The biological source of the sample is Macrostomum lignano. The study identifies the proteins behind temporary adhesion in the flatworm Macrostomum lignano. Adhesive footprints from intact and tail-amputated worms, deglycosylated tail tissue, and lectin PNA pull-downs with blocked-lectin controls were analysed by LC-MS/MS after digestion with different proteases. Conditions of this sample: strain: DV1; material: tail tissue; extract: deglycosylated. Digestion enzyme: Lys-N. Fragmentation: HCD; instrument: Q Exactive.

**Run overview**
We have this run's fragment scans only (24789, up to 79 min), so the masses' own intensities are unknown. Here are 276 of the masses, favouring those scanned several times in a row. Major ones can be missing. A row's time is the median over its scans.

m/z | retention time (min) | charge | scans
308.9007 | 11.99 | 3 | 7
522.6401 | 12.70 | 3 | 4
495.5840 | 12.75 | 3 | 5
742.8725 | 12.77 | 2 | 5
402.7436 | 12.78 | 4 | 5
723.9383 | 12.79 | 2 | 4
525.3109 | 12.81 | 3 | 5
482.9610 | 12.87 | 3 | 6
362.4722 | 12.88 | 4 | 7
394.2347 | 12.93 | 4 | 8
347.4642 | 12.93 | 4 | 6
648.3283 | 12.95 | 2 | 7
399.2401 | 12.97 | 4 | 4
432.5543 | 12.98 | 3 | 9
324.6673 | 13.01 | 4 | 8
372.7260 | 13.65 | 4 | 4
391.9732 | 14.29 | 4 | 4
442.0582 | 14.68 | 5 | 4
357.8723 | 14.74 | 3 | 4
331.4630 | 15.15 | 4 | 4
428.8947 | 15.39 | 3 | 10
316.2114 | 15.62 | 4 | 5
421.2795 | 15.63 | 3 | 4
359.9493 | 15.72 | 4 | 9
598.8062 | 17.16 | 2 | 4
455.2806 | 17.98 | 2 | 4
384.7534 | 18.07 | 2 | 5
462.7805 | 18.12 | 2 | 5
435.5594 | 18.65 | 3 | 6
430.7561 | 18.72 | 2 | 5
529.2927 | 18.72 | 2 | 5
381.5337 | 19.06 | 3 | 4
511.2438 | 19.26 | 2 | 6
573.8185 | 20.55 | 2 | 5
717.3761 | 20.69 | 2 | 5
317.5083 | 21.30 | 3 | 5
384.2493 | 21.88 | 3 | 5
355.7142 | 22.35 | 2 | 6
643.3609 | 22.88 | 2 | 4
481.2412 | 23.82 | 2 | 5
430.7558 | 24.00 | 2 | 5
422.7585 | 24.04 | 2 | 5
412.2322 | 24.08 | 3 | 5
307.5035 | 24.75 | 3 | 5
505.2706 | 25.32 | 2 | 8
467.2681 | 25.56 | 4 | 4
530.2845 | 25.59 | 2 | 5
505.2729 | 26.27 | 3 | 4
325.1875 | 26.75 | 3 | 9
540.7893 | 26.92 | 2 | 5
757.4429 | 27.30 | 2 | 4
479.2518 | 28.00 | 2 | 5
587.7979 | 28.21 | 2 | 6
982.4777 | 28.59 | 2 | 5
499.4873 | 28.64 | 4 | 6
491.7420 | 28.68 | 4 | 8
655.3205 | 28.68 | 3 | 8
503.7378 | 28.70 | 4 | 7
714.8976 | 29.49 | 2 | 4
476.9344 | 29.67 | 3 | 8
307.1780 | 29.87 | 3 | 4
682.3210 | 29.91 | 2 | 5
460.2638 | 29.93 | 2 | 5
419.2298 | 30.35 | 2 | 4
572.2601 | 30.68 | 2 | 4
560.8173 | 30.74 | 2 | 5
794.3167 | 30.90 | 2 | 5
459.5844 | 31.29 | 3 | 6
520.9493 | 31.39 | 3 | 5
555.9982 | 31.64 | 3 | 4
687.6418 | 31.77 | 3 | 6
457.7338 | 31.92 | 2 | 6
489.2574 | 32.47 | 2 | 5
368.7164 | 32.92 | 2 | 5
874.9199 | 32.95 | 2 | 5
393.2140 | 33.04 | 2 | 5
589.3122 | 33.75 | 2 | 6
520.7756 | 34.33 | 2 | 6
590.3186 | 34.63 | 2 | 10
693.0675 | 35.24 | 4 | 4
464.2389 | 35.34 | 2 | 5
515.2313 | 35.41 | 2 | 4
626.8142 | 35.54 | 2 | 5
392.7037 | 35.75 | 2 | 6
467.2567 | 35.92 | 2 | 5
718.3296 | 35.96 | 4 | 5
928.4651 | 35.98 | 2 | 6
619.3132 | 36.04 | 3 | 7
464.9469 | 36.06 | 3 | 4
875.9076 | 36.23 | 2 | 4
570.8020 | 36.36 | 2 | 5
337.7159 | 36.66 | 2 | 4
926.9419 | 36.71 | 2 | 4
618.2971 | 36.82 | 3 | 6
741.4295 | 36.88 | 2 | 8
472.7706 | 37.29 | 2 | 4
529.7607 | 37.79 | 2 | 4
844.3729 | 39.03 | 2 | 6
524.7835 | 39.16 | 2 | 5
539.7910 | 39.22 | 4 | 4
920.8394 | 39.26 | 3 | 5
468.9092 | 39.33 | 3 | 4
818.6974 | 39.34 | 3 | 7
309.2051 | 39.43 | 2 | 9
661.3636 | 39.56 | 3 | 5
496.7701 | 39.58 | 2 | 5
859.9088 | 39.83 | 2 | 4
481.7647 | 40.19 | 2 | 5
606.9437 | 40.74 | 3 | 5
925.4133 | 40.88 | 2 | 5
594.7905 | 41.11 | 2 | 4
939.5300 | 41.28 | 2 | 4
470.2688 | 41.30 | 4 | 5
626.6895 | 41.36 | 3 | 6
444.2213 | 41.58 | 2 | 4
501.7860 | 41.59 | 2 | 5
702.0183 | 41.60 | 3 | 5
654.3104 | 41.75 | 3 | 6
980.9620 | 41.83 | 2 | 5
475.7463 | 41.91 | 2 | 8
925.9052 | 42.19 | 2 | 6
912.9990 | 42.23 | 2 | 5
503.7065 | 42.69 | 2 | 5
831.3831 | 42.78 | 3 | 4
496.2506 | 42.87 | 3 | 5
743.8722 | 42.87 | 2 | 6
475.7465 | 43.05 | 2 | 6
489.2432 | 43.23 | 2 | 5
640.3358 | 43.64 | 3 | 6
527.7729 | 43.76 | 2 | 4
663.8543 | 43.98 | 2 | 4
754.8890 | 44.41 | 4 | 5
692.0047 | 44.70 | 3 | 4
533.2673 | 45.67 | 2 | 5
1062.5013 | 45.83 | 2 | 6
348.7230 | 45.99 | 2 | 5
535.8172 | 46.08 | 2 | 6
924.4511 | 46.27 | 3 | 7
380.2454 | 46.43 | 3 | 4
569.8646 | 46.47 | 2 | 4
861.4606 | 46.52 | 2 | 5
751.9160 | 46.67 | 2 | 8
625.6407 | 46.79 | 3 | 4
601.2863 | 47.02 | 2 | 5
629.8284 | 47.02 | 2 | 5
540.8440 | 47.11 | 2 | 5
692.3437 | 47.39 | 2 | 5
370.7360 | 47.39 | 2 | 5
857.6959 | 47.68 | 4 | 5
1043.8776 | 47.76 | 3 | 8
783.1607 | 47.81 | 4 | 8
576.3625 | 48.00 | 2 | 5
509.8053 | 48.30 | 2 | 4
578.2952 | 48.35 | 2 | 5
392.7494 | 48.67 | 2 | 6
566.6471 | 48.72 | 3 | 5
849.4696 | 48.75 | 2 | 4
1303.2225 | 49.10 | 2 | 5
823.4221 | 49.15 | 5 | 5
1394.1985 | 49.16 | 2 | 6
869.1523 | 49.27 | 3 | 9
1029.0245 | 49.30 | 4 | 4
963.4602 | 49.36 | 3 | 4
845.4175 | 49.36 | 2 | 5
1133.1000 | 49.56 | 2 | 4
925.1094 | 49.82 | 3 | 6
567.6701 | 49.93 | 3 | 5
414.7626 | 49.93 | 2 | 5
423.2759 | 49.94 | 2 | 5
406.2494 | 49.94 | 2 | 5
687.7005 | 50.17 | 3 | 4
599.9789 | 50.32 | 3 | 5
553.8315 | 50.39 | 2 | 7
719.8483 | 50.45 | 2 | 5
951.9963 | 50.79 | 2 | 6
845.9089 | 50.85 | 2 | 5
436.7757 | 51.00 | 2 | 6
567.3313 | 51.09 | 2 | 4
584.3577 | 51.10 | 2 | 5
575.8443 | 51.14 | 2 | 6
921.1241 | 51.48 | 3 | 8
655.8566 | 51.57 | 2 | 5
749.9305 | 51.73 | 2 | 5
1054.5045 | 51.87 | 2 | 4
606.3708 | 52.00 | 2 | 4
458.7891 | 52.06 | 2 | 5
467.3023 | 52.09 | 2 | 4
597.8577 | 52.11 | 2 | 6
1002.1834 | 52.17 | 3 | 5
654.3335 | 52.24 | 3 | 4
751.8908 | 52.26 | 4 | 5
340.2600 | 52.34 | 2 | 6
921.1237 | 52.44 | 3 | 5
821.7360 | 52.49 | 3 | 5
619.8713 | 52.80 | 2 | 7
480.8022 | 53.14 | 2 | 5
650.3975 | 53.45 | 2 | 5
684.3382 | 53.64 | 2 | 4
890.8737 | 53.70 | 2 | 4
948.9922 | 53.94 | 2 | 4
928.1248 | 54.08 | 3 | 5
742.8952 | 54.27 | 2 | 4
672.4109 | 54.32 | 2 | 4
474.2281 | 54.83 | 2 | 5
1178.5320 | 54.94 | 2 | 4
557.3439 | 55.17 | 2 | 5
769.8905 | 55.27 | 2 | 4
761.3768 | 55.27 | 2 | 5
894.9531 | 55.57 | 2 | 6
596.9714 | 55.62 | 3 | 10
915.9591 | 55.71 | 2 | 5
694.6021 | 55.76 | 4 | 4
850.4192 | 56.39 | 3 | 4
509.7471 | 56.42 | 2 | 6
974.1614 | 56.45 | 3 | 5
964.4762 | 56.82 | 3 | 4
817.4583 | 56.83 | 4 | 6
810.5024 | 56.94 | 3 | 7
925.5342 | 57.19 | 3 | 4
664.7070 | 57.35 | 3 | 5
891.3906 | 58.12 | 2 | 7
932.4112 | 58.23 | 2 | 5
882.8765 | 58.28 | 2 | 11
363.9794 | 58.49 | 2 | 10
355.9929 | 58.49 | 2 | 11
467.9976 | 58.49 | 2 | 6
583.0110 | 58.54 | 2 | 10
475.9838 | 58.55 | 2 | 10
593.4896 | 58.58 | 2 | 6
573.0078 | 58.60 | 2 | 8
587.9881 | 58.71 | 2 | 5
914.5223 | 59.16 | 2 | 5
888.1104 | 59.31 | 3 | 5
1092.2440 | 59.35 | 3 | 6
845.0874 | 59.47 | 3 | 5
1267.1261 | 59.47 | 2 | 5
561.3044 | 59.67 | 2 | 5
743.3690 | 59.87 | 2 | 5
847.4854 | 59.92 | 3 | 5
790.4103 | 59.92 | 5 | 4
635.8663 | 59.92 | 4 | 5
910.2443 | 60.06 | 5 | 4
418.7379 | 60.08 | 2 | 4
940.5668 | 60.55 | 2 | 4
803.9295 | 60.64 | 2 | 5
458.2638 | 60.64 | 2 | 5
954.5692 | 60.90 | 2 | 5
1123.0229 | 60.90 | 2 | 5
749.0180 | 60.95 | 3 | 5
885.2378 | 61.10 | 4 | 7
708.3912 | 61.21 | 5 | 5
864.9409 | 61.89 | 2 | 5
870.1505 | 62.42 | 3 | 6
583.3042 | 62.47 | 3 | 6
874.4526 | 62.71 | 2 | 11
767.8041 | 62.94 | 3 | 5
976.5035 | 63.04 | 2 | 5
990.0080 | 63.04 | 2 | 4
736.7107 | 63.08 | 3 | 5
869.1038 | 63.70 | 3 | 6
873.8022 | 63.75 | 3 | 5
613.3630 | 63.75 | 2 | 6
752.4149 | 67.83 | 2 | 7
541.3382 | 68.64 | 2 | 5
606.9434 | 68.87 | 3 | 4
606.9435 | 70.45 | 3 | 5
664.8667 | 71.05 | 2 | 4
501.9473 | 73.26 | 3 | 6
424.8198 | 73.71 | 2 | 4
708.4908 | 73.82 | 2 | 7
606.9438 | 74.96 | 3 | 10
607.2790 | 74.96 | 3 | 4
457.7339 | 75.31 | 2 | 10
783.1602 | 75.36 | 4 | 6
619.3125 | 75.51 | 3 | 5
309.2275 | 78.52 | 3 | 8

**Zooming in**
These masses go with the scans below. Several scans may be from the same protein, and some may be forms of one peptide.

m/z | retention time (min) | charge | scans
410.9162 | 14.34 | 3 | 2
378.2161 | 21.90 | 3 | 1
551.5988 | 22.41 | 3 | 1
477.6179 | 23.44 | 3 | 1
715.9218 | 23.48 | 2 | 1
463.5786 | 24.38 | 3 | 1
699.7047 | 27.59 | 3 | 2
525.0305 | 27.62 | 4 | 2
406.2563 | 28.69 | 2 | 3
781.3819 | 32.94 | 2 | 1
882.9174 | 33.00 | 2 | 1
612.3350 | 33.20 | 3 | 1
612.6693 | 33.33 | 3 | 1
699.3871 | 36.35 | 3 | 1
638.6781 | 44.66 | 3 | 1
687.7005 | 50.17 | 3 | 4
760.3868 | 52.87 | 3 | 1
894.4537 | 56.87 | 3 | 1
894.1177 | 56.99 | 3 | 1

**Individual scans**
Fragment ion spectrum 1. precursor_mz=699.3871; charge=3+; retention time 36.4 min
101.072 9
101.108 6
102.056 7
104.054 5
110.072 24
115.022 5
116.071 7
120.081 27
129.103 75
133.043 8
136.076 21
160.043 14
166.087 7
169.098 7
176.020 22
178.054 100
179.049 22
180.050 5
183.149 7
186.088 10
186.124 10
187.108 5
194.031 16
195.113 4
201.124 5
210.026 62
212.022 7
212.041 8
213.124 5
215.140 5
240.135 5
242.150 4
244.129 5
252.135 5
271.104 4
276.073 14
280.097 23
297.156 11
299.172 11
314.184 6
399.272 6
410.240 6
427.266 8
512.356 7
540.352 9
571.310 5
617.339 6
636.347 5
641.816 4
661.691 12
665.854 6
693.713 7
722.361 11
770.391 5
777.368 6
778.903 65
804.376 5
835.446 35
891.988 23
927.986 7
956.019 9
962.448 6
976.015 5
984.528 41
Peak identities: 617.34 = y(6), 777.37 = y(7) +C(+57.02), 962.45 = y(9) +NA, 665.85 = y(12)++ +RLV, 778.90 = y(14)++ +PE, 835.45 = y(15)++ +L, 891.99 = y(16)++ +L, 956.02 = y(17)++ +Q, 984.53 = y(18)++ +G, 186.12 = b(2) +KG, 314.18 = b(3) +Q, 427.27 = b(4) +L, 540.35 = b(5) +L, 770.39 = y(14)-NH3++, 976.02 = y(18)-NH3++, 169.10 = b(2)-NH3, 297.16 = b(3)-NH3, 410.24 = b(4)-NH3, 101.11 = a(1), 399.27 = a(4), 512.36 = a(5), 693.71 = prec-NH3+++, 299.17 = int GQL, 101.07 = immonium Q, 102.06 = immonium E, 133.04 = immonium C(cam)
Potential peptides:
1. KGQLLPERLVNAC(+57.02)SGNARL (0.99)
Source protein: S-formylglutathione hydrolase (A0A1I8IH75)

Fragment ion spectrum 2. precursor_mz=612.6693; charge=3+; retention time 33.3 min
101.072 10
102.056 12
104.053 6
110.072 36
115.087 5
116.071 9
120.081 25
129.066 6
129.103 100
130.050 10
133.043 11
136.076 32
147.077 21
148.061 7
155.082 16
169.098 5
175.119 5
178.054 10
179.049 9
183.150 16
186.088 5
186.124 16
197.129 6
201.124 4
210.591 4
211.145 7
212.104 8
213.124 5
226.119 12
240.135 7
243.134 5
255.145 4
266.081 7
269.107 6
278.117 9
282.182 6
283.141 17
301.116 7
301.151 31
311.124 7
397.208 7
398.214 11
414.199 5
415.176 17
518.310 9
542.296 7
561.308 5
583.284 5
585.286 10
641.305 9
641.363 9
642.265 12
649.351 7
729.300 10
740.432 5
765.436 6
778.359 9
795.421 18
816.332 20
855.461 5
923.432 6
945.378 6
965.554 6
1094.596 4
Peak identities: 147.08 = y(1) +Q, 278.12 = y(2) +M, 415.18 = y(3) +H, 585.29 = y(5) +AV, 795.42 = y(7) +PI, 398.21 = y(7)++, 301.15 = b(3) +KDG, 542.30 = b(5) +QL, 641.36 = b(6) +V, 740.43 = b(7) +V, 855.46 = b(8) +D, 129.07 = y(1)-H2O, 130.05 = y(1)-NH3, 226.12 = b(2)-H2O, 283.14 = b(3)-H2O, 282.18 = int PIA, 301.12 = int DGQ, 414.20 = int DGQL, 518.31 = int PIAVH, 649.35 = int PIAVHM, 101.07 = immonium Q, 104.05 = immonium M, 110.07 = immonium H
Potential peptides:
1. KDGQLVVDGKPIAVHMQ with an M+1 precursor (0.99)
Source protein: glyceraldehyde-3-phosphate dehydrogenase (phosphorylating) (A0A1I8I4Y4)

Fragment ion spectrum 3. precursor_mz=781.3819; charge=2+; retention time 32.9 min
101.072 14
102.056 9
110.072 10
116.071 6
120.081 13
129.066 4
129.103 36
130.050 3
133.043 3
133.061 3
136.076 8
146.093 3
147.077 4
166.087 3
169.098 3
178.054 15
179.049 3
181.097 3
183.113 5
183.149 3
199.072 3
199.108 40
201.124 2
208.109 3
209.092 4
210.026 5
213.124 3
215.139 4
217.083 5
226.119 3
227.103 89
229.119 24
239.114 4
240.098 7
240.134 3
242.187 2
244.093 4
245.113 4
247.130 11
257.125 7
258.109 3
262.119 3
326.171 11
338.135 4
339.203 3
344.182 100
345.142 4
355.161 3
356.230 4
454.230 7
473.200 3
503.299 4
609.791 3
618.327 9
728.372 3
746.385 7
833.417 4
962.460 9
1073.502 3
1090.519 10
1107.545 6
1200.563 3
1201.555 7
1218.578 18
Peak identities: 247.13 = y(2) +EV, 344.18 = y(3) +P, 242.19 = b(2) +KL, 356.23 = b(3) +N, 503.30 = b(4) +F, 618.33 = b(5) +D, 746.39 = b(6) +Q, 833.42 = b(7) +S, 962.46 = b(8) +E, 1090.52 = b(9) +Q, 1218.58 = b(10) +Q, 609.79 = b(10)++, 229.12 = y(2)-H2O, 326.17 = y(3)-H2O, 454.23 = y(4)-H2O, 339.20 = b(3)-NH3, 728.37 = b(6)-H2O, 1073.50 = b(9)-NH3, 1200.56 = b(10)-H2O, 1201.56 = b(10)-NH3, 199.07 = int SE-H2O, 199.11 = int PE-CO, 209.09 = int PE-H2O, 217.08 = int SE, 226.12 = int QP, 227.10 = int PE, 240.10 = int EQ-H2O, 244.09 = int DQ, 257.13 = int QQ, 258.11 = int EQ, 262.12 = int NF, 345.14 = int QSE, 355.16 = int QPE, 473.20 = int QSEQ, 101.07 = immonium Q, 102.06 = immonium E, 120.08 = immonium F
Potential peptides:
1. KLNFDQSEQQPEV (0.99)
Source protein: Class II aldolase/adducin N-terminal domain-containing protein (BOX15_Mlig033566g2, A0A267EC26)

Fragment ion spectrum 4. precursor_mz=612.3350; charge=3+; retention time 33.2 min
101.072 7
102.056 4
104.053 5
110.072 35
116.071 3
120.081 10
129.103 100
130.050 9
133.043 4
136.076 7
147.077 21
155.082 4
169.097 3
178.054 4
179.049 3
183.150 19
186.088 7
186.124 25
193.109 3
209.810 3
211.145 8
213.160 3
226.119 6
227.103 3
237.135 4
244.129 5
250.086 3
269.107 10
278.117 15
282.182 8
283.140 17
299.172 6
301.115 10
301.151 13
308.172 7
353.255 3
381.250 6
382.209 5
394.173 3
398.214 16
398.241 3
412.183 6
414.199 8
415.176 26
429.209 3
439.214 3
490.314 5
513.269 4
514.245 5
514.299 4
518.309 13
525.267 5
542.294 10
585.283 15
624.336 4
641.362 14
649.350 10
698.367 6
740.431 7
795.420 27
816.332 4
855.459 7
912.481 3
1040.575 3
Peak identities: 147.08 = y(1) +Q, 278.12 = y(2) +M, 415.18 = y(3) +H, 514.25 = y(4) +V, 585.28 = y(5) +A, 698.37 = y(6) +I, 795.42 = y(7) +P, 398.21 = y(7)++, 244.13 = b(2) +KD, 301.15 = b(3) +G, 429.21 = b(4) +Q, 542.29 = b(5) +L, 641.36 = b(6) +V, 740.43 = b(7) +V, 855.46 = b(8) +D, 912.48 = b(9) +G, 1040.58 = b(10) +K, 130.05 = y(1)-NH3, 226.12 = b(2)-H2O, 227.10 = b(2)-NH3, 283.14 = b(3)-H2O, 412.18 = b(4)-NH3, 525.27 = b(5)-NH3, 624.34 = b(6)-NH3, 514.30 = a(5), 183.15 = int PI-CO, 186.09 = int GQ, 186.12 = int GK, 211.15 = int PI, 213.16 = int LV, 237.14 = int VH, 269.11 = int HM, 282.18 = int PIA, 299.17 = int GQL, 301.12 = int DGQ, 308.17 = int AVH, 381.25 = int PIAV, 398.24 = int GQLV, 414.20 = int DGQL, 439.21 = int AVHM, 518.31 = int PIAVH, 649.35 = int PIAVHM, 101.07 = immonium Q, 104.05 = immonium M, 110.07 = immonium H
Potential peptides:
1. KDGQLVVDGKPIAVHMQ (0.99)
Source protein: glyceraldehyde-3-phosphate dehydrogenase (phosphorylating) (A0A1I8I4Y4)

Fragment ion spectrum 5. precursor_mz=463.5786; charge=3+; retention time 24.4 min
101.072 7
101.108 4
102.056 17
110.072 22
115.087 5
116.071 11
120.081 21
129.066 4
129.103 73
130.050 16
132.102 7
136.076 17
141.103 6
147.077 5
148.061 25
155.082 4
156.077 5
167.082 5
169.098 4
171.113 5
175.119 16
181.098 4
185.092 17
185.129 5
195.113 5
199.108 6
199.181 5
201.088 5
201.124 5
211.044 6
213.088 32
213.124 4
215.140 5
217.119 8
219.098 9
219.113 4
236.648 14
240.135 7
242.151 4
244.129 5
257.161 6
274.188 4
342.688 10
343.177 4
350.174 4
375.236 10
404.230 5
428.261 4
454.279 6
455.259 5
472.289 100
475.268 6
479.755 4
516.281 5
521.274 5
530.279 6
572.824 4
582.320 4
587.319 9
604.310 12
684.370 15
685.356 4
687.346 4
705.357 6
Peak identities: 175.12 = y(1) +R, 274.19 = y(2) +V, 375.24 = y(3) +T, 472.29 = y(4) +P, 236.65 = y(4)++, 587.32 = y(5) +D, 684.37 = y(6) +P, 342.69 = y(6)++, 257.16 = b(2) +KQ, 404.23 = b(3) +F, 475.27 = b(4) +A, 604.31 = b(5) +E, 705.36 = b(6) +T, 454.28 = y(4)-H2O, 455.26 = y(4)-NH3, 240.14 = b(2)-NH3, 687.35 = b(6)-H2O, 101.11 = a(1), 101.07 = immonium Q, 102.06 = immonium E, 120.08 = immonium F
Potential peptides:
1. KQFAETPDPTVR (0.99)
Source protein: RPN1_RPN2_N domain-containing protein (A0A1I8GY81)

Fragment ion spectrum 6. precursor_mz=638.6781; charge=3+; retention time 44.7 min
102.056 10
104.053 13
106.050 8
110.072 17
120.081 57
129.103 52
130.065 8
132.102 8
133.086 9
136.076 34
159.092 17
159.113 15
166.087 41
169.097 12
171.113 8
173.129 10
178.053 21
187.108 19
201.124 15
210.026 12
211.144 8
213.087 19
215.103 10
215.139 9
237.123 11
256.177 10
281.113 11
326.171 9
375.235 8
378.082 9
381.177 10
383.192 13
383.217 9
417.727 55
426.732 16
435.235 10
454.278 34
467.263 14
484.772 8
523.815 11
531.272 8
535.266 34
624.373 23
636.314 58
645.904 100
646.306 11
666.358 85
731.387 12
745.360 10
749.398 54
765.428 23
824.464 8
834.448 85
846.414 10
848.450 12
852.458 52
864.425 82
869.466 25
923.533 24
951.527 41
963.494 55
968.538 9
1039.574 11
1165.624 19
Peak identities: 106.05 = y(1) +S, 375.24 = y(3) +RL, 535.27 = y(4) +C(+57.02), 636.31 = y(5) +T, 749.40 = y(6) +L, 864.43 = y(7) +D, 963.49 = y(8) +V, 256.18 = b(2) +RV, 454.28 = b(4) +PT, 666.36 = b(6) +PD, 765.43 = b(7) +V, 383.22 = b(7)++, 852.46 = b(8) +S, 426.73 = b(8)++, 951.53 = b(9) +V, 1165.62 = b(11) +VD, 848.45 = b(15)++, 201.12 = y(2)-H2O, 731.39 = y(6)-H2O, 846.41 = y(7)-H2O, 120.08 = b(2)-NH3++, 834.45 = b(8)-H2O, 417.73 = b(8)-H2O++, 467.26 = b(9)-H2O++, 824.46 = a(8), 923.53 = a(9), 159.11 = int VS-CO, 169.10 = int VS-H2O, 187.11 = int VS, 213.09 = int PD, 215.10 = int DV, 215.14 = int LT, 531.27 = int LTC(+57.02)R
Potential peptides:
1. RVPTPDVSVVDLTC(+57.02)RLS (0.99)
Source protein: glyceraldehyde-3-phosphate dehydrogenase (phosphorylating) (A0A1I8I4Y4)

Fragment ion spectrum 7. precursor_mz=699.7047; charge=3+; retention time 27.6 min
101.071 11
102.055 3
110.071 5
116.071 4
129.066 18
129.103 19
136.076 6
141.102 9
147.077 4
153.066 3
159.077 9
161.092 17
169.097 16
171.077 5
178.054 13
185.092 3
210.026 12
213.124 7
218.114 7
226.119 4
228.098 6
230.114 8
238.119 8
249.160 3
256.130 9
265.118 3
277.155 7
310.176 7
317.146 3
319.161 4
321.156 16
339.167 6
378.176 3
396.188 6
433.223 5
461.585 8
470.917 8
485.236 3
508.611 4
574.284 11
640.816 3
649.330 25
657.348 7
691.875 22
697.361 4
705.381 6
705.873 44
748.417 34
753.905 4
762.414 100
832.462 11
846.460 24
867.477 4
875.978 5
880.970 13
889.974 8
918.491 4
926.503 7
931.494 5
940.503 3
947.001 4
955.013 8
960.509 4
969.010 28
Peak identities: 161.09 = y(2) +AA, 218.11 = y(3) +G, 319.16 = y(4) +T, 574.28 = y(7) +PAS, 657.35 = b(5), 649.33 = b(12)++, 705.87 = b(13)++ +I, 762.41 = b(14)++ +I, 846.46 = b(16)++ +PA, 889.97 = b(17)++ +S, 940.50 = b(18)++ +T, 969.01 = b(19)++ +G, 640.82 = b(12)-NH3++, 697.36 = b(13)-NH3++, 753.91 = b(14)-NH3++, 880.97 = b(17)-H2O++, 931.49 = b(18)-H2O++, 129.07 = int GA, 141.10 = int PA-CO, 159.08 = int AS, 169.10 = int PA, 230.11 = int TGA, 238.12 = int PAS-H2O, 256.13 = int PAS, 317.15 = int ASTG, 485.24 = int PASTGA, 101.07 = immonium Q
Potential peptides:
1. KAWRDGRGAGQNIIPASTGAA (0.90)
Source protein: glyceraldehyde-3-phosphate dehydrogenase (phosphorylating) (A0A1I8I4Y4)

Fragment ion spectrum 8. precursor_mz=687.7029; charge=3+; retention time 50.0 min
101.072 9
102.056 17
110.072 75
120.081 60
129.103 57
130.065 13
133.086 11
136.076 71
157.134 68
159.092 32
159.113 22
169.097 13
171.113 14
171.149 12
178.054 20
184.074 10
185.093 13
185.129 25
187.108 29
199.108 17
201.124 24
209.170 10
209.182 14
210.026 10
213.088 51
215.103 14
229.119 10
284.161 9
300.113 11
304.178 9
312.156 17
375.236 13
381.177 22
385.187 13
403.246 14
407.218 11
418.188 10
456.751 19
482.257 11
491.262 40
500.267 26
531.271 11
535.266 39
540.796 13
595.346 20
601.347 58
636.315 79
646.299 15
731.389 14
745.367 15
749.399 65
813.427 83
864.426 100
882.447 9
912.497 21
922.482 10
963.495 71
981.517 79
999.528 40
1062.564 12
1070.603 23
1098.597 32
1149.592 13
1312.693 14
Relative to scan 6, this peptide measures about 147.07 Da heavier. Shared peaks include that scan's y(3), y(4), y(5), y(6), y(7) and y(8). Shifted by that mass, divided by the ion's charge: that scan's b(2) to 403.25 (b(3) here), b(4) to 601.35 (b(5) here), b(6) to 813.43 (b(7) here), b(7) to 912.50 (b(8) here), b(7)++ to 456.75 (b(8)++ here).
Peak identities: 375.24 = y(3) +RLS, 535.27 = y(4) +C(+57.02), 636.32 = y(5) +T, 749.40 = y(6) +L, 864.43 = y(7) +D, 963.50 = y(8) +V, 1062.56 = y(9) +V, 1149.59 = y(10) +S, 304.18 = b(2) +FR, 403.25 = b(3) +V, 601.35 = b(5) +PT, 813.43 = b(7) +PD, 407.22 = b(7)++, 912.50 = b(8) +V, 456.75 = b(8)++, 999.53 = b(9) +S, 500.27 = b(9)++, 1098.60 = b(10) +V, 1312.69 = b(12) +VD, 201.12 = y(2)-H2O, 731.39 = y(6)-H2O, 981.52 = b(9)-H2O, 491.26 = b(9)-H2O++, 540.80 = b(10)-H2O++, 1070.60 = a(10), 159.11 = int VS-CO, 169.10 = int VS-H2O, 171.11 = int PT-CO, 185.09 = int PD-CO, 187.11 = int VS, 199.11 = int PT, 213.09 = int PD, 215.10 = int DV, 229.12 = int DL, 312.16 = int PDV, 418.19 = int TC(+57.02)R, 531.27 = int LTC(+57.02)R, 120.08 = immonium F
Potential peptides:
1. FRVPTPDVSVVDLTC(+57.02)RLS (0.99)
Source protein: glyceraldehyde-3-phosphate dehydrogenase (phosphorylating) (A0A1I8I4Y4)

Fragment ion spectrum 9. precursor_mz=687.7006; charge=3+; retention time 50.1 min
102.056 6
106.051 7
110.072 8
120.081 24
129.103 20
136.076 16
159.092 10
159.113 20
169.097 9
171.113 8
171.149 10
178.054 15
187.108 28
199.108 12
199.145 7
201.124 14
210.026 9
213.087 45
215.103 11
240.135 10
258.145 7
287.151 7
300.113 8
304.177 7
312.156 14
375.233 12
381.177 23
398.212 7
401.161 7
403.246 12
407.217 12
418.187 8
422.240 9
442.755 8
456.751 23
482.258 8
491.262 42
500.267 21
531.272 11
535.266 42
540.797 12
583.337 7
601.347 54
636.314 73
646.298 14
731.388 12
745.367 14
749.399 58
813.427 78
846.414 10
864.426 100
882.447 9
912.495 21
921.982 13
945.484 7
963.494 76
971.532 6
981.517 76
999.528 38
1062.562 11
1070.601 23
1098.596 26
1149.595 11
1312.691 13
The same precursor as scan 8 and at about the same time. The peaks in common include scan 8's y(3), y(4), y(5), y(6), y(7), y(8), y(9) and y(10).
Peak identities: 106.05 = y(1) +S, 375.23 = y(3) +RL, 535.27 = y(4) +C(+57.02), 636.31 = y(5) +T, 749.40 = y(6) +L, 864.43 = y(7) +D, 963.49 = y(8) +V, 1062.56 = y(9) +V, 1149.60 = y(10) +S, 304.18 = b(2) +FR, 403.25 = b(3) +V, 601.35 = b(5) +PT, 813.43 = b(7) +PD, 407.22 = b(7)++, 912.50 = b(8) +V, 456.75 = b(8)++, 999.53 = b(9) +S, 500.27 = b(9)++, 1098.60 = b(10) +V, 1312.69 = b(12) +VD, 921.98 = b(16)++, 201.12 = y(2)-H2O, 731.39 = y(6)-H2O, 846.41 = y(7)-H2O, 945.48 = y(8)-H2O, 287.15 = b(2)-NH3, 583.34 = b(5)-H2O, 398.21 = b(7)-H2O++, 981.52 = b(9)-H2O, 491.26 = b(9)-H2O++, 540.80 = b(10)-H2O++, 971.53 = a(9), 1070.60 = a(10), 159.11 = int VS-CO, 169.10 = int VS-H2O, 171.11 = int PT-CO, 171.15 = int VV-CO, 187.11 = int VS, 199.11 = int PT, 199.15 = int VV, 213.09 = int PD, 215.10 = int DV, 312.16 = int PDV, 418.19 = int TC(+57.02)R, 531.27 = int LTC(+57.02)R, 120.08 = immonium F
Potential peptides:
1. FRVPTPDVSVVDLTC(+57.02)RLS (0.99)
Source protein: glyceraldehyde-3-phosphate dehydrogenase (phosphorylating) (A0A1I8I4Y4)

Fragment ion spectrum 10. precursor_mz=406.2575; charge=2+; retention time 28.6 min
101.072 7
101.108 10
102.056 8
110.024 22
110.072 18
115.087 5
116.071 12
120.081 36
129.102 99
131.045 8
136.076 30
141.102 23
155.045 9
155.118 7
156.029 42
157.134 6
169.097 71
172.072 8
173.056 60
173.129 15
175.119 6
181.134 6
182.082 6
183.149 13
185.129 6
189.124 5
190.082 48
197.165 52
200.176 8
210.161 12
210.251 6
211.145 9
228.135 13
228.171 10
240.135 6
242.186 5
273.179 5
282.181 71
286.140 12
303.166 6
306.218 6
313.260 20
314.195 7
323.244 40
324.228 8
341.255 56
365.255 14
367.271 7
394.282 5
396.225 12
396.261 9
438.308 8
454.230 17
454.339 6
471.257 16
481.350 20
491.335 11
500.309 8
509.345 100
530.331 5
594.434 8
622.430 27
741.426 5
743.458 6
Peak identities: 190.08 = y(2) +NG, 303.17 = y(3) +L, 471.26 = y(5) +PA, 228.17 = b(2) +KV, 341.26 = b(3) +I, 438.31 = b(4) +P, 509.35 = b(5) +A, 622.43 = b(6) +L, 172.07 = y(2)-H2O, 173.06 = y(2)-NH3, 286.14 = y(3)-NH3, 454.23 = y(5)-NH3, 210.16 = b(2)-H2O, 211.15 = b(2)-NH3, 323.24 = b(3)-H2O, 324.23 = b(3)-NH3, 491.34 = b(5)-H2O, 101.11 = a(1), 200.18 = a(2), 313.26 = a(3), 481.35 = a(5), 594.43 = a(6), 282.18 = int IPA, 396.23 = int PALN
Potential peptides:
1. KVIPALNG (0.90)
Source protein: glyceraldehyde-3-phosphate dehydrogenase (phosphorylating) (A0A1I8I4Y4)

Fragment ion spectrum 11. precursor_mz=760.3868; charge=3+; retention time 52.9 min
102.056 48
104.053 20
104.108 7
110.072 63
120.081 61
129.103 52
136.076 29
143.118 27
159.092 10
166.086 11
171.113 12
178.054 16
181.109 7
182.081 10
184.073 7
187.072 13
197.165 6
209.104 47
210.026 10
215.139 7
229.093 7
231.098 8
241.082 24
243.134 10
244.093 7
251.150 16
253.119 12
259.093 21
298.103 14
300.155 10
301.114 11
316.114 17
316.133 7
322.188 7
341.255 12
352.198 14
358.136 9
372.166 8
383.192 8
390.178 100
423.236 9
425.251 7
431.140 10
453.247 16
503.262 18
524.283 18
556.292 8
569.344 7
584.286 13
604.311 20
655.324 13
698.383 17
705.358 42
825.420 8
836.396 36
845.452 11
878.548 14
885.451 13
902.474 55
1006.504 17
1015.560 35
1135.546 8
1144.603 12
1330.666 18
Peak identities: 182.08 = y(1) +Y, 253.12 = y(2) +A, 390.18 = y(3) +H, 503.26 = y(4) +I, 604.31 = y(5) +T, 705.36 = y(6) +T, 836.40 = y(7) +M, 1006.50 = y(9) +GL, 1135.55 = y(10) +E, 341.26 = b(3) +KVI, 569.34 = b(5) +NN, 698.38 = b(6) +E, 845.45 = b(7) +F, 902.47 = b(8) +G, 1015.56 = b(9) +I, 1144.60 = b(10) +E, 1330.67 = b(12) +EG, 372.17 = y(3)-H2O, 885.45 = b(8)-NH3, 143.12 = int GI-CO, 171.11 = int GI, 181.11 = int HA-CO, 187.07 = int EG, 209.10 = int HA, 215.14 = int TI, 229.09 = int NN, 231.10 = int EE-CO, 241.08 = int EE-H2O, 243.13 = int IE, 244.09 = int NE, 251.15 = int IH, 259.09 = int EE, 298.10 = int EEG-H2O, 300.16 = int GIE, 316.11 = int EEG, 322.19 = int IHA, 352.20 = int TIH, 358.14 = int NNE, 423.24 = int TIHA, 453.25 = int TTIH, 102.06 = immonium E, 104.05 = immonium M, 110.07 = immonium H, 120.08 = immonium F, 136.08 = immonium Y
Potential peptides:
1. KVINNEFGIEEGLMTTIHAY (0.99)
Source protein: glyceraldehyde-3-phosphate dehydrogenase (phosphorylating) (A0A1I8I4Y4)

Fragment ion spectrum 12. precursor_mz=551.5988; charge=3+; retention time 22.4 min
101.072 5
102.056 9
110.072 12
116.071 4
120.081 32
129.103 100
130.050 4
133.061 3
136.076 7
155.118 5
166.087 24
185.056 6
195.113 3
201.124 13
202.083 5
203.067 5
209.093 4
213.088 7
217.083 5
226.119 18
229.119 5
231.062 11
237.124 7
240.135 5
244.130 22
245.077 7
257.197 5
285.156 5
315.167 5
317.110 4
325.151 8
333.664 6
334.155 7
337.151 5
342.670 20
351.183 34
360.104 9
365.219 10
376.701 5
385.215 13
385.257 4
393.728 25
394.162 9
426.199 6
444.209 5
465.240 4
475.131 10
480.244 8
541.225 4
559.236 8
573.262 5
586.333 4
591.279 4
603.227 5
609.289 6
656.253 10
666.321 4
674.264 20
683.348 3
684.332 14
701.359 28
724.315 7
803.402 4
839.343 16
Peak identities: 166.09 = y(1) +F, 237.12 = y(2) +A, 365.22 = y(3) +K, 480.24 = y(4) +D, 609.29 = y(5) +E, 724.32 = y(6) +D, 839.34 = y(7) +D, 257.20 = b(2) +KK, 129.10 = b(2)++, 385.26 = b(3) +Q, 586.33 = b(5) +SN, 701.36 = b(6) +D, 351.18 = b(6)++, 465.24 = b(8)++ +ID, 591.28 = y(5)-H2O, 285.16 = b(5)-NH3++, 683.35 = b(6)-H2O, 684.33 = b(6)-NH3, 342.67 = b(6)-NH3++, 201.12 = int DI-CO, 202.08 = int SN, 203.07 = int DD-CO, 217.08 = int DE-CO, 229.12 = int DI, 231.06 = int DD, 244.13 = int DK, 245.08 = int DE, 315.17 = int DKA, 317.11 = int SND, 360.10 = int DDE, 444.21 = int EDKA, 475.13 = int DDED, 101.07 = immonium Q, 102.06 = immonium E, 120.08 = immonium F
Potential peptides:
1. KKQSNDIDDEDKAF (0.99)
Source protein: Translation machinery-associated protein 7 homolog (BOX15_Mlig000409g6, A0A267F9Y9)

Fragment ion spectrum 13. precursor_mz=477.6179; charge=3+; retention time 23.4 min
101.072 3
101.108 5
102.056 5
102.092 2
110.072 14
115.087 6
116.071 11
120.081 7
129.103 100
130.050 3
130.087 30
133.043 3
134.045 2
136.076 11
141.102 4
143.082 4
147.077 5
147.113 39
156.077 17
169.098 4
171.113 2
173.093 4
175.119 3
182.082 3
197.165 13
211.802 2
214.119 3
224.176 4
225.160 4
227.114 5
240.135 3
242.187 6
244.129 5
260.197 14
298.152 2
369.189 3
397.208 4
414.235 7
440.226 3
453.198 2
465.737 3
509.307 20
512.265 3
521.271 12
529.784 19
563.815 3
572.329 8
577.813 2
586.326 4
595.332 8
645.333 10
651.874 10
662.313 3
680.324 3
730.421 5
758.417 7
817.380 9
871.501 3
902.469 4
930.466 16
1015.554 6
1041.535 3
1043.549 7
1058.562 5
Peak identities: 147.11 = y(1) +K, 260.20 = y(2) +I, 509.31 = y(9)++, 595.33 = y(11)++ +GD, 651.87 = y(12)++ +L, 242.19 = b(2) +KL, 414.24 = b(4) +GD, 1058.56 = b(10), 529.78 = b(10)++, 586.33 = b(11)++ +I, 129.10 = y(1)-H2O, 130.09 = y(1)-NH3, 224.18 = b(2)-H2O, 225.16 = b(2)-NH3, 141.10 = b(3)-H2O++, 397.21 = b(4)-NH3, 1041.54 = b(10)-NH3, 521.27 = b(10)-NH3++, 577.81 = b(11)-NH3++, 101.11 = a(1)
Potential peptides:
1. KLGDTRATTNIIK (0.98)
Source protein: H15 domain-containing protein (A0A1I8J307)

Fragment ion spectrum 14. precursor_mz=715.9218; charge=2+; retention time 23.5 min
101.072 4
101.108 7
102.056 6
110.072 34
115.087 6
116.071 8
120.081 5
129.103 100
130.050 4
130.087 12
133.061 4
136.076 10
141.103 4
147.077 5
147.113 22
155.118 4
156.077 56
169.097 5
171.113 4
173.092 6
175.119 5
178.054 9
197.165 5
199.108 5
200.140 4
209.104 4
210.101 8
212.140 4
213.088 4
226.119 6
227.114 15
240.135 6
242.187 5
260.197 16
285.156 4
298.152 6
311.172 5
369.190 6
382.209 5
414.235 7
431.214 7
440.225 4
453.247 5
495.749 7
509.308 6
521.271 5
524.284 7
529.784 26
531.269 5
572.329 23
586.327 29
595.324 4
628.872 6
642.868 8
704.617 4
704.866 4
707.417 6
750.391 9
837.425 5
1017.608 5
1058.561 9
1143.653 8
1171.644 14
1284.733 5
Same neutral mass as scan 13, at another charge and at about the same time. Shared peaks include scan 13's b(2), b(4), b(10), b(10)++, b(11)++, y(1), y(2) and y(9)++.
Peak identities: 147.11 = y(1) +K, 260.20 = y(2) +I, 1017.61 = y(9), 509.31 = y(9)++, 242.19 = b(2) +KL, 414.24 = b(4) +GD, 1058.56 = b(10), 529.78 = b(10)++, 1171.64 = b(11) +I, 586.33 = b(11)++, 1284.73 = b(12) +I, 642.87 = b(12)++, 129.10 = y(1)-H2O, 130.09 = y(1)-NH3, 521.27 = b(10)-NH3++, 101.11 = a(1), 1143.65 = a(11)
Potential peptides:
1. KLGDTRATTNIIK (0.90)
Source protein: H15 domain-containing protein (A0A1I8J307)

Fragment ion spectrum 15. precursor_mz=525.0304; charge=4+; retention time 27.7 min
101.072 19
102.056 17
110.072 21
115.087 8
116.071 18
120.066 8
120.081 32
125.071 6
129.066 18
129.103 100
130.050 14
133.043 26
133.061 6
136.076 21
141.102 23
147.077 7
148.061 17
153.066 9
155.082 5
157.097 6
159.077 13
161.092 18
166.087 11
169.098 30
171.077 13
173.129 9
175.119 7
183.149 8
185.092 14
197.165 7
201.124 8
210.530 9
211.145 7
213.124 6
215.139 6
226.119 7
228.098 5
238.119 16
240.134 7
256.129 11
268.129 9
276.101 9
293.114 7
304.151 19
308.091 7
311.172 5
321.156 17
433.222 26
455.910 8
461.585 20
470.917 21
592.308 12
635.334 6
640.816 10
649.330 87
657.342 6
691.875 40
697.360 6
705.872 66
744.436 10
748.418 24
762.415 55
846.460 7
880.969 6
The same neutral mass as scan 7, in a different charge state and at about the same time. Shared peaks include that scan's b(5), b(12)++, b(13)++, b(14)++, b(16)++ and y(2).
Peak identities: 161.09 = y(2) +AA, 657.34 = b(5), 592.31 = b(11)++, 649.33 = b(12)++ +N, 433.22 = b(12)+++, 705.87 = b(13)++ +I, 470.92 = b(13)+++, 762.42 = b(14)++ +I, 846.46 = b(16)++ +PA, 640.82 = b(12)-NH3++, 697.36 = b(13)-NH3++, 880.97 = b(17)-H2O++, 238.12 = int PAS-H2O, 256.13 = int PAS, 101.07 = immonium Q
Potential peptides:
1. KAWRDGRGAGQNIIPASTGAA (0.90)
Source protein: glyceraldehyde-3-phosphate dehydrogenase (phosphorylating) (A0A1I8I4Y4)

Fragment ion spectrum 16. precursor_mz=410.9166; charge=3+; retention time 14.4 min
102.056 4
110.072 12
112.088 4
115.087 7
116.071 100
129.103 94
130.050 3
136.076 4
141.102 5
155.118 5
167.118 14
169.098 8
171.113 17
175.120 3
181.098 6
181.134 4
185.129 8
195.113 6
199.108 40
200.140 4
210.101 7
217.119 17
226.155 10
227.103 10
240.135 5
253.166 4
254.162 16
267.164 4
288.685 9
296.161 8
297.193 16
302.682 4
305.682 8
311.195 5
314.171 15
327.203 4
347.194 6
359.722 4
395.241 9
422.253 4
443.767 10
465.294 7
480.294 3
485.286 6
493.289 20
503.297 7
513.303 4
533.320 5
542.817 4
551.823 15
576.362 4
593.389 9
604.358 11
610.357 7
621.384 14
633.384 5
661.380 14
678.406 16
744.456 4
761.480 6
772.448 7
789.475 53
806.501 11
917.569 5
Peak identities: 116.07 = y(1) +P, 217.12 = y(2) +T, 314.17 = y(3) +P, 513.30 = y(5) +AK, 610.36 = y(6) +P, 305.68 = y(6)++, 503.30 = y(10)++, 551.82 = y(11)++ +P, 226.16 = b(2) +KP, 621.38 = b(6), 311.20 = b(6)++, 359.72 = b(7)++ +P, 789.48 = b(8) +A, 395.24 = b(8)++, 917.57 = b(9) +K, 199.11 = y(2)-H2O, 296.16 = y(3)-H2O, 542.82 = y(11)-H2O++, 533.32 = b(5)-NH3, 267.16 = b(5)-NH3++, 604.36 = b(6)-NH3, 302.68 = b(6)-NH3++, 772.45 = b(8)-NH3, 593.39 = a(6), 761.48 = a(8), 141.10 = int PA-CO, 169.10 = int PA, 200.14 = int AK, 240.14 = int PAA, 254.16 = int PR, 297.19 = int PAK, 327.20 = int KPT, 422.25 = int PRPA, 493.29 = int PRPAA, 112.09 = immonium R-NH3
Potential peptides:
1. KPRPAAPAKPTP (0.99)
Source protein: H15 domain-containing protein (A0A1I8J307)

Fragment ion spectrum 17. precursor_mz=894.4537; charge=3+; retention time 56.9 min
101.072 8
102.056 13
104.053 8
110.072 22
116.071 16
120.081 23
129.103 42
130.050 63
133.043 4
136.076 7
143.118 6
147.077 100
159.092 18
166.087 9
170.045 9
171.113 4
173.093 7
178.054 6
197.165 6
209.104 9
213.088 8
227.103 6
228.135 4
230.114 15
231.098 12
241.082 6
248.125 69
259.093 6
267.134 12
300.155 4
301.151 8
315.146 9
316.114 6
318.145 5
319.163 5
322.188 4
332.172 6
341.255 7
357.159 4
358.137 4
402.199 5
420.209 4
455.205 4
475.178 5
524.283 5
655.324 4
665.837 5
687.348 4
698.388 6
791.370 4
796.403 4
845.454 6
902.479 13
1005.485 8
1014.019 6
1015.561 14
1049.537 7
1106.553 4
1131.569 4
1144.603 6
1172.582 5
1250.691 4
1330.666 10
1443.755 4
Peak identities: 147.08 = y(1) +Q, 248.13 = y(2) +T, 319.16 = y(3) +A, 420.21 = y(4) +T, 791.37 = y(7) +HAY, 1106.55 = y(10) +TTI, 341.26 = b(3) +KVI, 698.39 = b(6) +NNE, 845.45 = b(7) +F, 902.48 = b(8) +G, 1015.56 = b(9) +I, 1144.60 = b(10) +E, 1330.67 = b(12) +EG, 665.84 = b(12)++, 1443.76 = b(13) +L, 1014.02 = b(18)++, 1049.54 = b(19)++ +A, 130.05 = y(1)-NH3, 230.11 = y(2)-H2O, 231.10 = y(2)-NH3, 301.15 = y(3)-H2O, 402.20 = y(4)-H2O, 1172.58 = b(21)-H2O++, 143.12 = int GI-CO, 171.11 = int GI, 173.09 = int TA, 209.10 = int HA, 228.14 = int IN, 241.08 = int EE-H2O, 259.09 = int EE, 300.16 = int GIE, 316.11 = int EEG, 322.19 = int IHA, 358.14 = int NNE, 101.07 = immonium Q, 102.06 = immonium E, 104.05 = immonium M, 110.07 = immonium H, 120.08 = immonium F, 136.08 = immonium Y
Potential peptides:
1. KVINNEFGIEEGLMTTIHAYTATQ with an M+1 precursor (0.99)
Source protein: glyceraldehyde-3-phosphate dehydrogenase (phosphorylating) (A0A1I8I4Y4)

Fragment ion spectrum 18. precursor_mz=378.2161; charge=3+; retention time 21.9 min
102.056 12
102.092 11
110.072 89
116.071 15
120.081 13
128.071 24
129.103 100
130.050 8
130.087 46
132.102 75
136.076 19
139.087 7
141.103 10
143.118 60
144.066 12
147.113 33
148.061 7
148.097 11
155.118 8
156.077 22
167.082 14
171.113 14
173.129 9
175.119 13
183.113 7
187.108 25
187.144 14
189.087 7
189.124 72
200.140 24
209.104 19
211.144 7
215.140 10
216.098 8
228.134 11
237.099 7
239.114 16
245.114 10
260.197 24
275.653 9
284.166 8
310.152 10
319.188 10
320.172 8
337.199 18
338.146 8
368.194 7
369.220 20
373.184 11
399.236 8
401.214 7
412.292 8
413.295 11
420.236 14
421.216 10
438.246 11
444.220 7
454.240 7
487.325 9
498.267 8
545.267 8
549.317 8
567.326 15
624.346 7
Peak identities: 147.11 = y(1) +K, 260.20 = y(2) +I, 187.14 = y(3)++ +I, 487.33 = y(4) +N, 373.18 = b(3) +DTR, 444.22 = b(4) +A, 545.27 = b(5) +T, 129.10 = y(1)-H2O, 130.09 = y(1)-NH3, 189.09 = a(2)
Potential peptides:
1. DTRATTNIIK (0.90)
Source protein: H15 domain-containing protein (A0A1I8J307)

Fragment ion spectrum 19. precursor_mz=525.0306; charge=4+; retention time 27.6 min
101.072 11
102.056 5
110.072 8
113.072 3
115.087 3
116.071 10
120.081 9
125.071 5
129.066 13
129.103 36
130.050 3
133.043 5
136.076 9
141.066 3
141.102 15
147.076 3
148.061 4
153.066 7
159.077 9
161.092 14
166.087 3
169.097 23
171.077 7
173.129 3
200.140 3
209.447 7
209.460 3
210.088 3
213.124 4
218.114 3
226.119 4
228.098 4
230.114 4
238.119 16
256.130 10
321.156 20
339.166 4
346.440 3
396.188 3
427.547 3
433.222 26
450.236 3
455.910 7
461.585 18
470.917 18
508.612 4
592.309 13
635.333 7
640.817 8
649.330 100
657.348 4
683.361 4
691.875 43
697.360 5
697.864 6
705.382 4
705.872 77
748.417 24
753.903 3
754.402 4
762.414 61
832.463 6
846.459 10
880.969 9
Same precursor as scan 15 and at about the same time. Shared peaks include that scan's b(11)++, b(12)++, b(12)+++, b(13)++, b(13)+++, b(14)++, b(16)++ and y(2).
Peak identities: 161.09 = y(2) +AA, 218.11 = y(3) +G, 200.14 = b(2) +KA, 657.35 = b(5) +WRD, 592.31 = b(11)++, 649.33 = b(12)++ +N, 433.22 = b(12)+++, 705.87 = b(13)++ +I, 470.92 = b(13)+++, 762.41 = b(14)++ +I, 508.61 = b(14)+++, 846.46 = b(16)++ +PA, 683.36 = y(15)-H2O++, 640.82 = b(12)-NH3++, 697.36 = b(13)-NH3++, 753.90 = b(14)-NH3++, 880.97 = b(17)-H2O++, 129.07 = int GA, 141.07 = int AS-H2O, 141.10 = int PA-CO, 159.08 = int AS, 169.10 = int PA, 230.11 = int TGA, 238.12 = int PAS-H2O, 256.13 = int PAS, 101.07 = immonium Q, 697.86 = b(13)-NH3++ iso1, 754.40 = b(14)-NH3++ iso1
Potential peptides:
1. KAWRDGRGAGQNIIPASTGAA (0.90)
Source protein: glyceraldehyde-3-phosphate dehydrogenase (phosphorylating) (A0A1I8I4Y4)

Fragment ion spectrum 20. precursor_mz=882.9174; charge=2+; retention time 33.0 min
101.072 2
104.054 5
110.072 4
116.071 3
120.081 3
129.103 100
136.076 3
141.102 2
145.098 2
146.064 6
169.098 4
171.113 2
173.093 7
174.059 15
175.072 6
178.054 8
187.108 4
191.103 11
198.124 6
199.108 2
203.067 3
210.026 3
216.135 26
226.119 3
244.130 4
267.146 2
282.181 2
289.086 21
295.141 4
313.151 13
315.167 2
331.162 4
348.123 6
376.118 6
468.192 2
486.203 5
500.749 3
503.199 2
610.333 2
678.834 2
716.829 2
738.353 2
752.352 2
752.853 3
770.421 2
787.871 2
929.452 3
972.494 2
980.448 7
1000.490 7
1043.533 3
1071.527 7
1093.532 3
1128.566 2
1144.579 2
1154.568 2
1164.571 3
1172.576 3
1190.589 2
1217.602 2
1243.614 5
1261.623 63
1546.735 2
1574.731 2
Peak identities: 191.10 = y(2) +TA, 980.45 = y(10), 1093.53 = y(11) +L, 1164.57 = y(12) +A, 1261.62 = y(13) +P, 174.06 = b(1) +(+42.01)-M, 289.09 = b(2) +D, 376.12 = b(3) +S, 716.83 = b(13)++, 752.35 = b(14)++ +A, 1574.73 = b(15) +A, 787.87 = b(15)++, 173.09 = y(2)-H2O, 244.13 = y(3)-H2O, 315.17 = y(4)-H2O, 1243.61 = y(13)-H2O, 486.20 = b(4)-H2O, 146.06 = a(1), 348.12 = a(3), 1546.74 = a(15), 141.10 = int PA-CO, 169.10 = int PA, 171.11 = int LG, 175.07 = int DS-CO, 198.12 = int SK-H2O, 203.07 = int DS, 216.14 = int SK, 282.18 = int PAL, 313.15 = int DSK-H2O, 331.16 = int DSK, 610.33 = int PALGRD, 104.05 = immonium M, 752.85 = b(14)++ iso1
Potential peptides:
1. (+42.01)-MDSKPALGRDSTMAATA (0.99)
Source protein: H15 domain-containing protein (A0A1I8J307)

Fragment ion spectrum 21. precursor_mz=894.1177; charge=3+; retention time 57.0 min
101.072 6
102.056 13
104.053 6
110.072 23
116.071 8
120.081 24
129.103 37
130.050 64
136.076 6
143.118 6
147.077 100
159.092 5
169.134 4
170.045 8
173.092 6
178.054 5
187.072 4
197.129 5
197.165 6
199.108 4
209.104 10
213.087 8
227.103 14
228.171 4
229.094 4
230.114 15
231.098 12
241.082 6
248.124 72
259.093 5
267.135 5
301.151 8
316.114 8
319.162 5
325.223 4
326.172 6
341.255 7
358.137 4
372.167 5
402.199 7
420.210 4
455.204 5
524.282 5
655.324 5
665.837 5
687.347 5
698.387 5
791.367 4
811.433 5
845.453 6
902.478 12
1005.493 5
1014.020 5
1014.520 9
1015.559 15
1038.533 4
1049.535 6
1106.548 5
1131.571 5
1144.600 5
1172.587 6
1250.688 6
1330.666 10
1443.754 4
Compared with scan 11, the neutral mass is about 401.19 Da heavier. Shared peaks include scan 11's b(3), b(6), b(7), b(8), b(9), b(10) and b(12). Shifted by that mass: that scan's y(3) to 791.37 (y(7) here), y(5) to 1005.49 (y(9) here), y(6) to 1106.55 (y(10) here).
Peak identities: 147.08 = y(1) +Q, 248.12 = y(2) +T, 319.16 = y(3) +A, 420.21 = y(4) +T, 791.37 = y(7) +HAY, 1005.49 = y(9) +TI, 1106.55 = y(10) +T, 228.17 = b(2) +KV, 341.26 = b(3) +I, 698.39 = b(6) +NNE, 845.45 = b(7) +F, 902.48 = b(8) +G, 1015.56 = b(9) +I, 1144.60 = b(10) +E, 1330.67 = b(12) +EG, 665.84 = b(12)++, 1443.75 = b(13) +L, 1014.02 = b(18)++, 1049.54 = b(19)++ +A, 130.05 = y(1)-NH3, 230.11 = y(2)-H2O, 231.10 = y(2)-NH3, 301.15 = y(3)-H2O, 402.20 = y(4)-H2O, 1172.59 = b(21)-H2O++, 173.09 = int TA, 187.07 = int EG, 209.10 = int HA, 229.09 = int NN, 241.08 = int EE-H2O, 259.09 = int EE, 316.11 = int EEG, 358.14 = int NNE, 372.17 = int HAY, 101.07 = immonium Q, 102.06 = immonium E, 104.05 = immonium M, 110.07 = immonium H, 120.08 = immonium F, 136.08 = immonium Y, 1014.52 = b(18)++ iso1
Potential peptides:
1. KVINNEFGIEEGLMTTIHAYTATQ (0.99)
Source protein: glyceraldehyde-3-phosphate dehydrogenase (phosphorylating) (A0A1I8I4Y4)

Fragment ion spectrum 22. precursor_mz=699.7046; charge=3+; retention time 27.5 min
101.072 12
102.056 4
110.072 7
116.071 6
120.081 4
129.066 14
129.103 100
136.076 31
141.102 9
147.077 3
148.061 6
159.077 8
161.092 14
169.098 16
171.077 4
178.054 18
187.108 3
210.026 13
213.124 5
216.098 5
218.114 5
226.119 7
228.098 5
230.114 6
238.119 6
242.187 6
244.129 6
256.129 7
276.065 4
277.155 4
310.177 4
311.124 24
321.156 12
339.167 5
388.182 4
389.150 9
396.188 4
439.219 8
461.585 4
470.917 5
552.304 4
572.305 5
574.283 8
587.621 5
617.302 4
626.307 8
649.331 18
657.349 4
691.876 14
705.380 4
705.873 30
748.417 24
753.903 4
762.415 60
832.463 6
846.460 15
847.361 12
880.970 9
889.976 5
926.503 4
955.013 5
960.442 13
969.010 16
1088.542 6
Same precursor as scan 7 and at about the same time. Recurring here: that scan's b(13)++, b(14)++, b(16)++, b(17)++, b(19)++, y(2), y(3) and y(7).
Peak identities: 161.09 = y(2) +AA, 218.11 = y(3) +G, 574.28 = y(7), 657.35 = b(5), 649.33 = b(12)++, 705.87 = b(13)++ +I, 762.42 = b(14)++ +I, 846.46 = b(16)++ +PA, 889.98 = b(17)++ +S, 969.01 = b(19)++ +TG, 388.18 = y(5)-H2O, 753.90 = b(14)-NH3++, 880.97 = b(17)-H2O++, 230.11 = int TGA, 238.12 = int PAS-H2O, 256.13 = int PAS, 101.07 = immonium Q
Potential peptides:
1. KAWRDGRGAGQNIIPASTGAA (0.90)
Source protein: glyceraldehyde-3-phosphate dehydrogenase (phosphorylating) (A0A1I8I4Y4)
Another precursor seems to contribute: KDSQIC(+57.02)DLKYE, 2+, precursor 699.84. Ions: 148.06 = y(1), 244.13 = b(2), 311.12 = y(2), 439.22 = y(3), 552.30 = y(4), 572.31 = b(5), 847.36 = b(7), 960.44 = b(8), 1088.54 = b(9)

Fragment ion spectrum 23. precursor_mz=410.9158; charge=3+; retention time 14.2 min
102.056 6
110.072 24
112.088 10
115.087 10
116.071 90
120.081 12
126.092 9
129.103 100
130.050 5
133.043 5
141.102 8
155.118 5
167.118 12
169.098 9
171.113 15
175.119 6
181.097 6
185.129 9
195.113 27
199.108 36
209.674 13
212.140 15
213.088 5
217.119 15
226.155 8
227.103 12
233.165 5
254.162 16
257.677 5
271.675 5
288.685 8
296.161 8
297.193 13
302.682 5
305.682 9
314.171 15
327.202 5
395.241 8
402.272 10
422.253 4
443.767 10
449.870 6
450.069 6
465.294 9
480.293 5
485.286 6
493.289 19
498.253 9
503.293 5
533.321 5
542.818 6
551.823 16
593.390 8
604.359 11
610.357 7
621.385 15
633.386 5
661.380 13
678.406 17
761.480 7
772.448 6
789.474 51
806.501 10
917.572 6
Same precursor as scan 16 and at about the same time. Shared peaks include that scan's b(9), y(1), y(2), y(3), y(6), y(6)++, y(10)++ and y(11)++.
Peak identities: 116.07 = y(1) +P, 217.12 = y(2) +T, 314.17 = y(3) +P, 610.36 = y(6) +PAK, 305.68 = y(6)++, 503.29 = y(10)++, 551.82 = y(11)++ +P, 226.16 = b(2) +KP, 621.39 = b(6), 789.47 = b(8) +PA, 395.24 = b(8)++, 917.57 = b(9) +K, 199.11 = y(2)-H2O, 296.16 = y(3)-H2O, 542.82 = y(11)-H2O++, 533.32 = b(5)-NH3, 604.36 = b(6)-NH3, 302.68 = b(6)-NH3++, 772.45 = b(8)-NH3, 593.39 = a(6), 761.48 = a(8), 297.19 = int PAK, 327.20 = int KPT, 422.25 = int PRPA, 493.29 = int PRPAA, 112.09 = immonium R-NH3
Potential peptides:
1. KPRPAAPAKPTP (0.99)
Source protein: H15 domain-containing protein (A0A1I8J307)

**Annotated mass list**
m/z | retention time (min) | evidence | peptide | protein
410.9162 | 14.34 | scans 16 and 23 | KPRPAAPAKPTP | H15 domain-containing protein (A0A1I8J307)
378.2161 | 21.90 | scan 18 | DTRATTNIIK | H15 domain-containing protein (A0A1I8J307)
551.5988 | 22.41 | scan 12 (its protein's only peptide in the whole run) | KKQSNDIDDEDKAF | Translation machinery-associated protein 7 homolog (A0A267F9Y9) (rests on one peptide)
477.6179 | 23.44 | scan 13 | KLGDTRATTNIIK | H15 domain-containing protein (A0A1I8J307)
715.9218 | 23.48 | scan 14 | KLGDTRATTNIIK | H15 domain-containing protein (A0A1I8J307)
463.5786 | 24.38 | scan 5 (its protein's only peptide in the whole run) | KQFAETPDPTVR | RPN1_RPN2_N domain-containing protein (A0A1I8GY81) (rests on one peptide)
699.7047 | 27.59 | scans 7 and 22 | KAWRDGRGAGQNIIPASTGAA | glyceraldehyde-3-phosphate dehydrogenase (phosphorylating) (A0A1I8I4Y4)
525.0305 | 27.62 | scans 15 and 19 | KAWRDGRGAGQNIIPASTGAA | glyceraldehyde-3-phosphate dehydrogenase (phosphorylating) (A0A1I8I4Y4)
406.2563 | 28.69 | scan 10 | KVIPALNG | glyceraldehyde-3-phosphate dehydrogenase (phosphorylating) (A0A1I8I4Y4)
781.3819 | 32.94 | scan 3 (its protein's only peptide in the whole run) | KLNFDQSEQQPEV | Class II aldolase/adducin N-terminal domain-containing protein (A0A267EC26) (rests on one peptide)
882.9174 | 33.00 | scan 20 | (+42.01)-MDSKPALGRDSTMAATA | H15 domain-containing protein (A0A1I8J307)
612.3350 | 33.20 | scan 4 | KDGQLVVDGKPIAVHMQ | glyceraldehyde-3-phosphate dehydrogenase (phosphorylating) (A0A1I8I4Y4)
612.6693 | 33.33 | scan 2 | KDGQLVVDGKPIAVHMQ with an M+1 precursor | glyceraldehyde-3-phosphate dehydrogenase (phosphorylating) (A0A1I8I4Y4)
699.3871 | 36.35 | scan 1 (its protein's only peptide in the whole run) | KGQLLPERLVNAC(+57.02)SGNARL | S-formylglutathione hydrolase (A0A1I8IH75) (rests on one peptide)
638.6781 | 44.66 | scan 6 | RVPTPDVSVVDLTC(+57.02)RLS | glyceraldehyde-3-phosphate dehydrogenase (phosphorylating) (A0A1I8I4Y4)
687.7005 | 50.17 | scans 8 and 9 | FRVPTPDVSVVDLTC(+57.02)RLS | glyceraldehyde-3-phosphate dehydrogenase (phosphorylating) (A0A1I8I4Y4)
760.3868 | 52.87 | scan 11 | KVINNEFGIEEGLMTTIHAY | glyceraldehyde-3-phosphate dehydrogenase (phosphorylating) (A0A1I8I4Y4)
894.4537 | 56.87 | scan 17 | KVINNEFGIEEGLMTTIHAYTATQ with an M+1 precursor | glyceraldehyde-3-phosphate dehydrogenase (phosphorylating) (A0A1I8I4Y4)
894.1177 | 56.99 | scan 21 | KVINNEFGIEEGLMTTIHAYTATQ | glyceraldehyde-3-phosphate dehydrogenase (phosphorylating) (A0A1I8I4Y4)

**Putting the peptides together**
- Scans 2, 4, 6, 7, 8, 9, 10, 11, 15, 17, 19, 21 and 22: 7 peptides of glyceraldehyde-3-phosphate dehydrogenase (phosphorylating) (A0A1I8I4Y4). These scans cover residues 289-305, 389-412, 421-441, 446-453 and 460-477 of its 563 residues.
- Scans 13, 14, 16, 18, 20 and 23: 4 peptides of H15 domain-containing protein (A0A1I8J307). These scans cover residues 1-17, 30-42 and 79-90 of its 112 residues.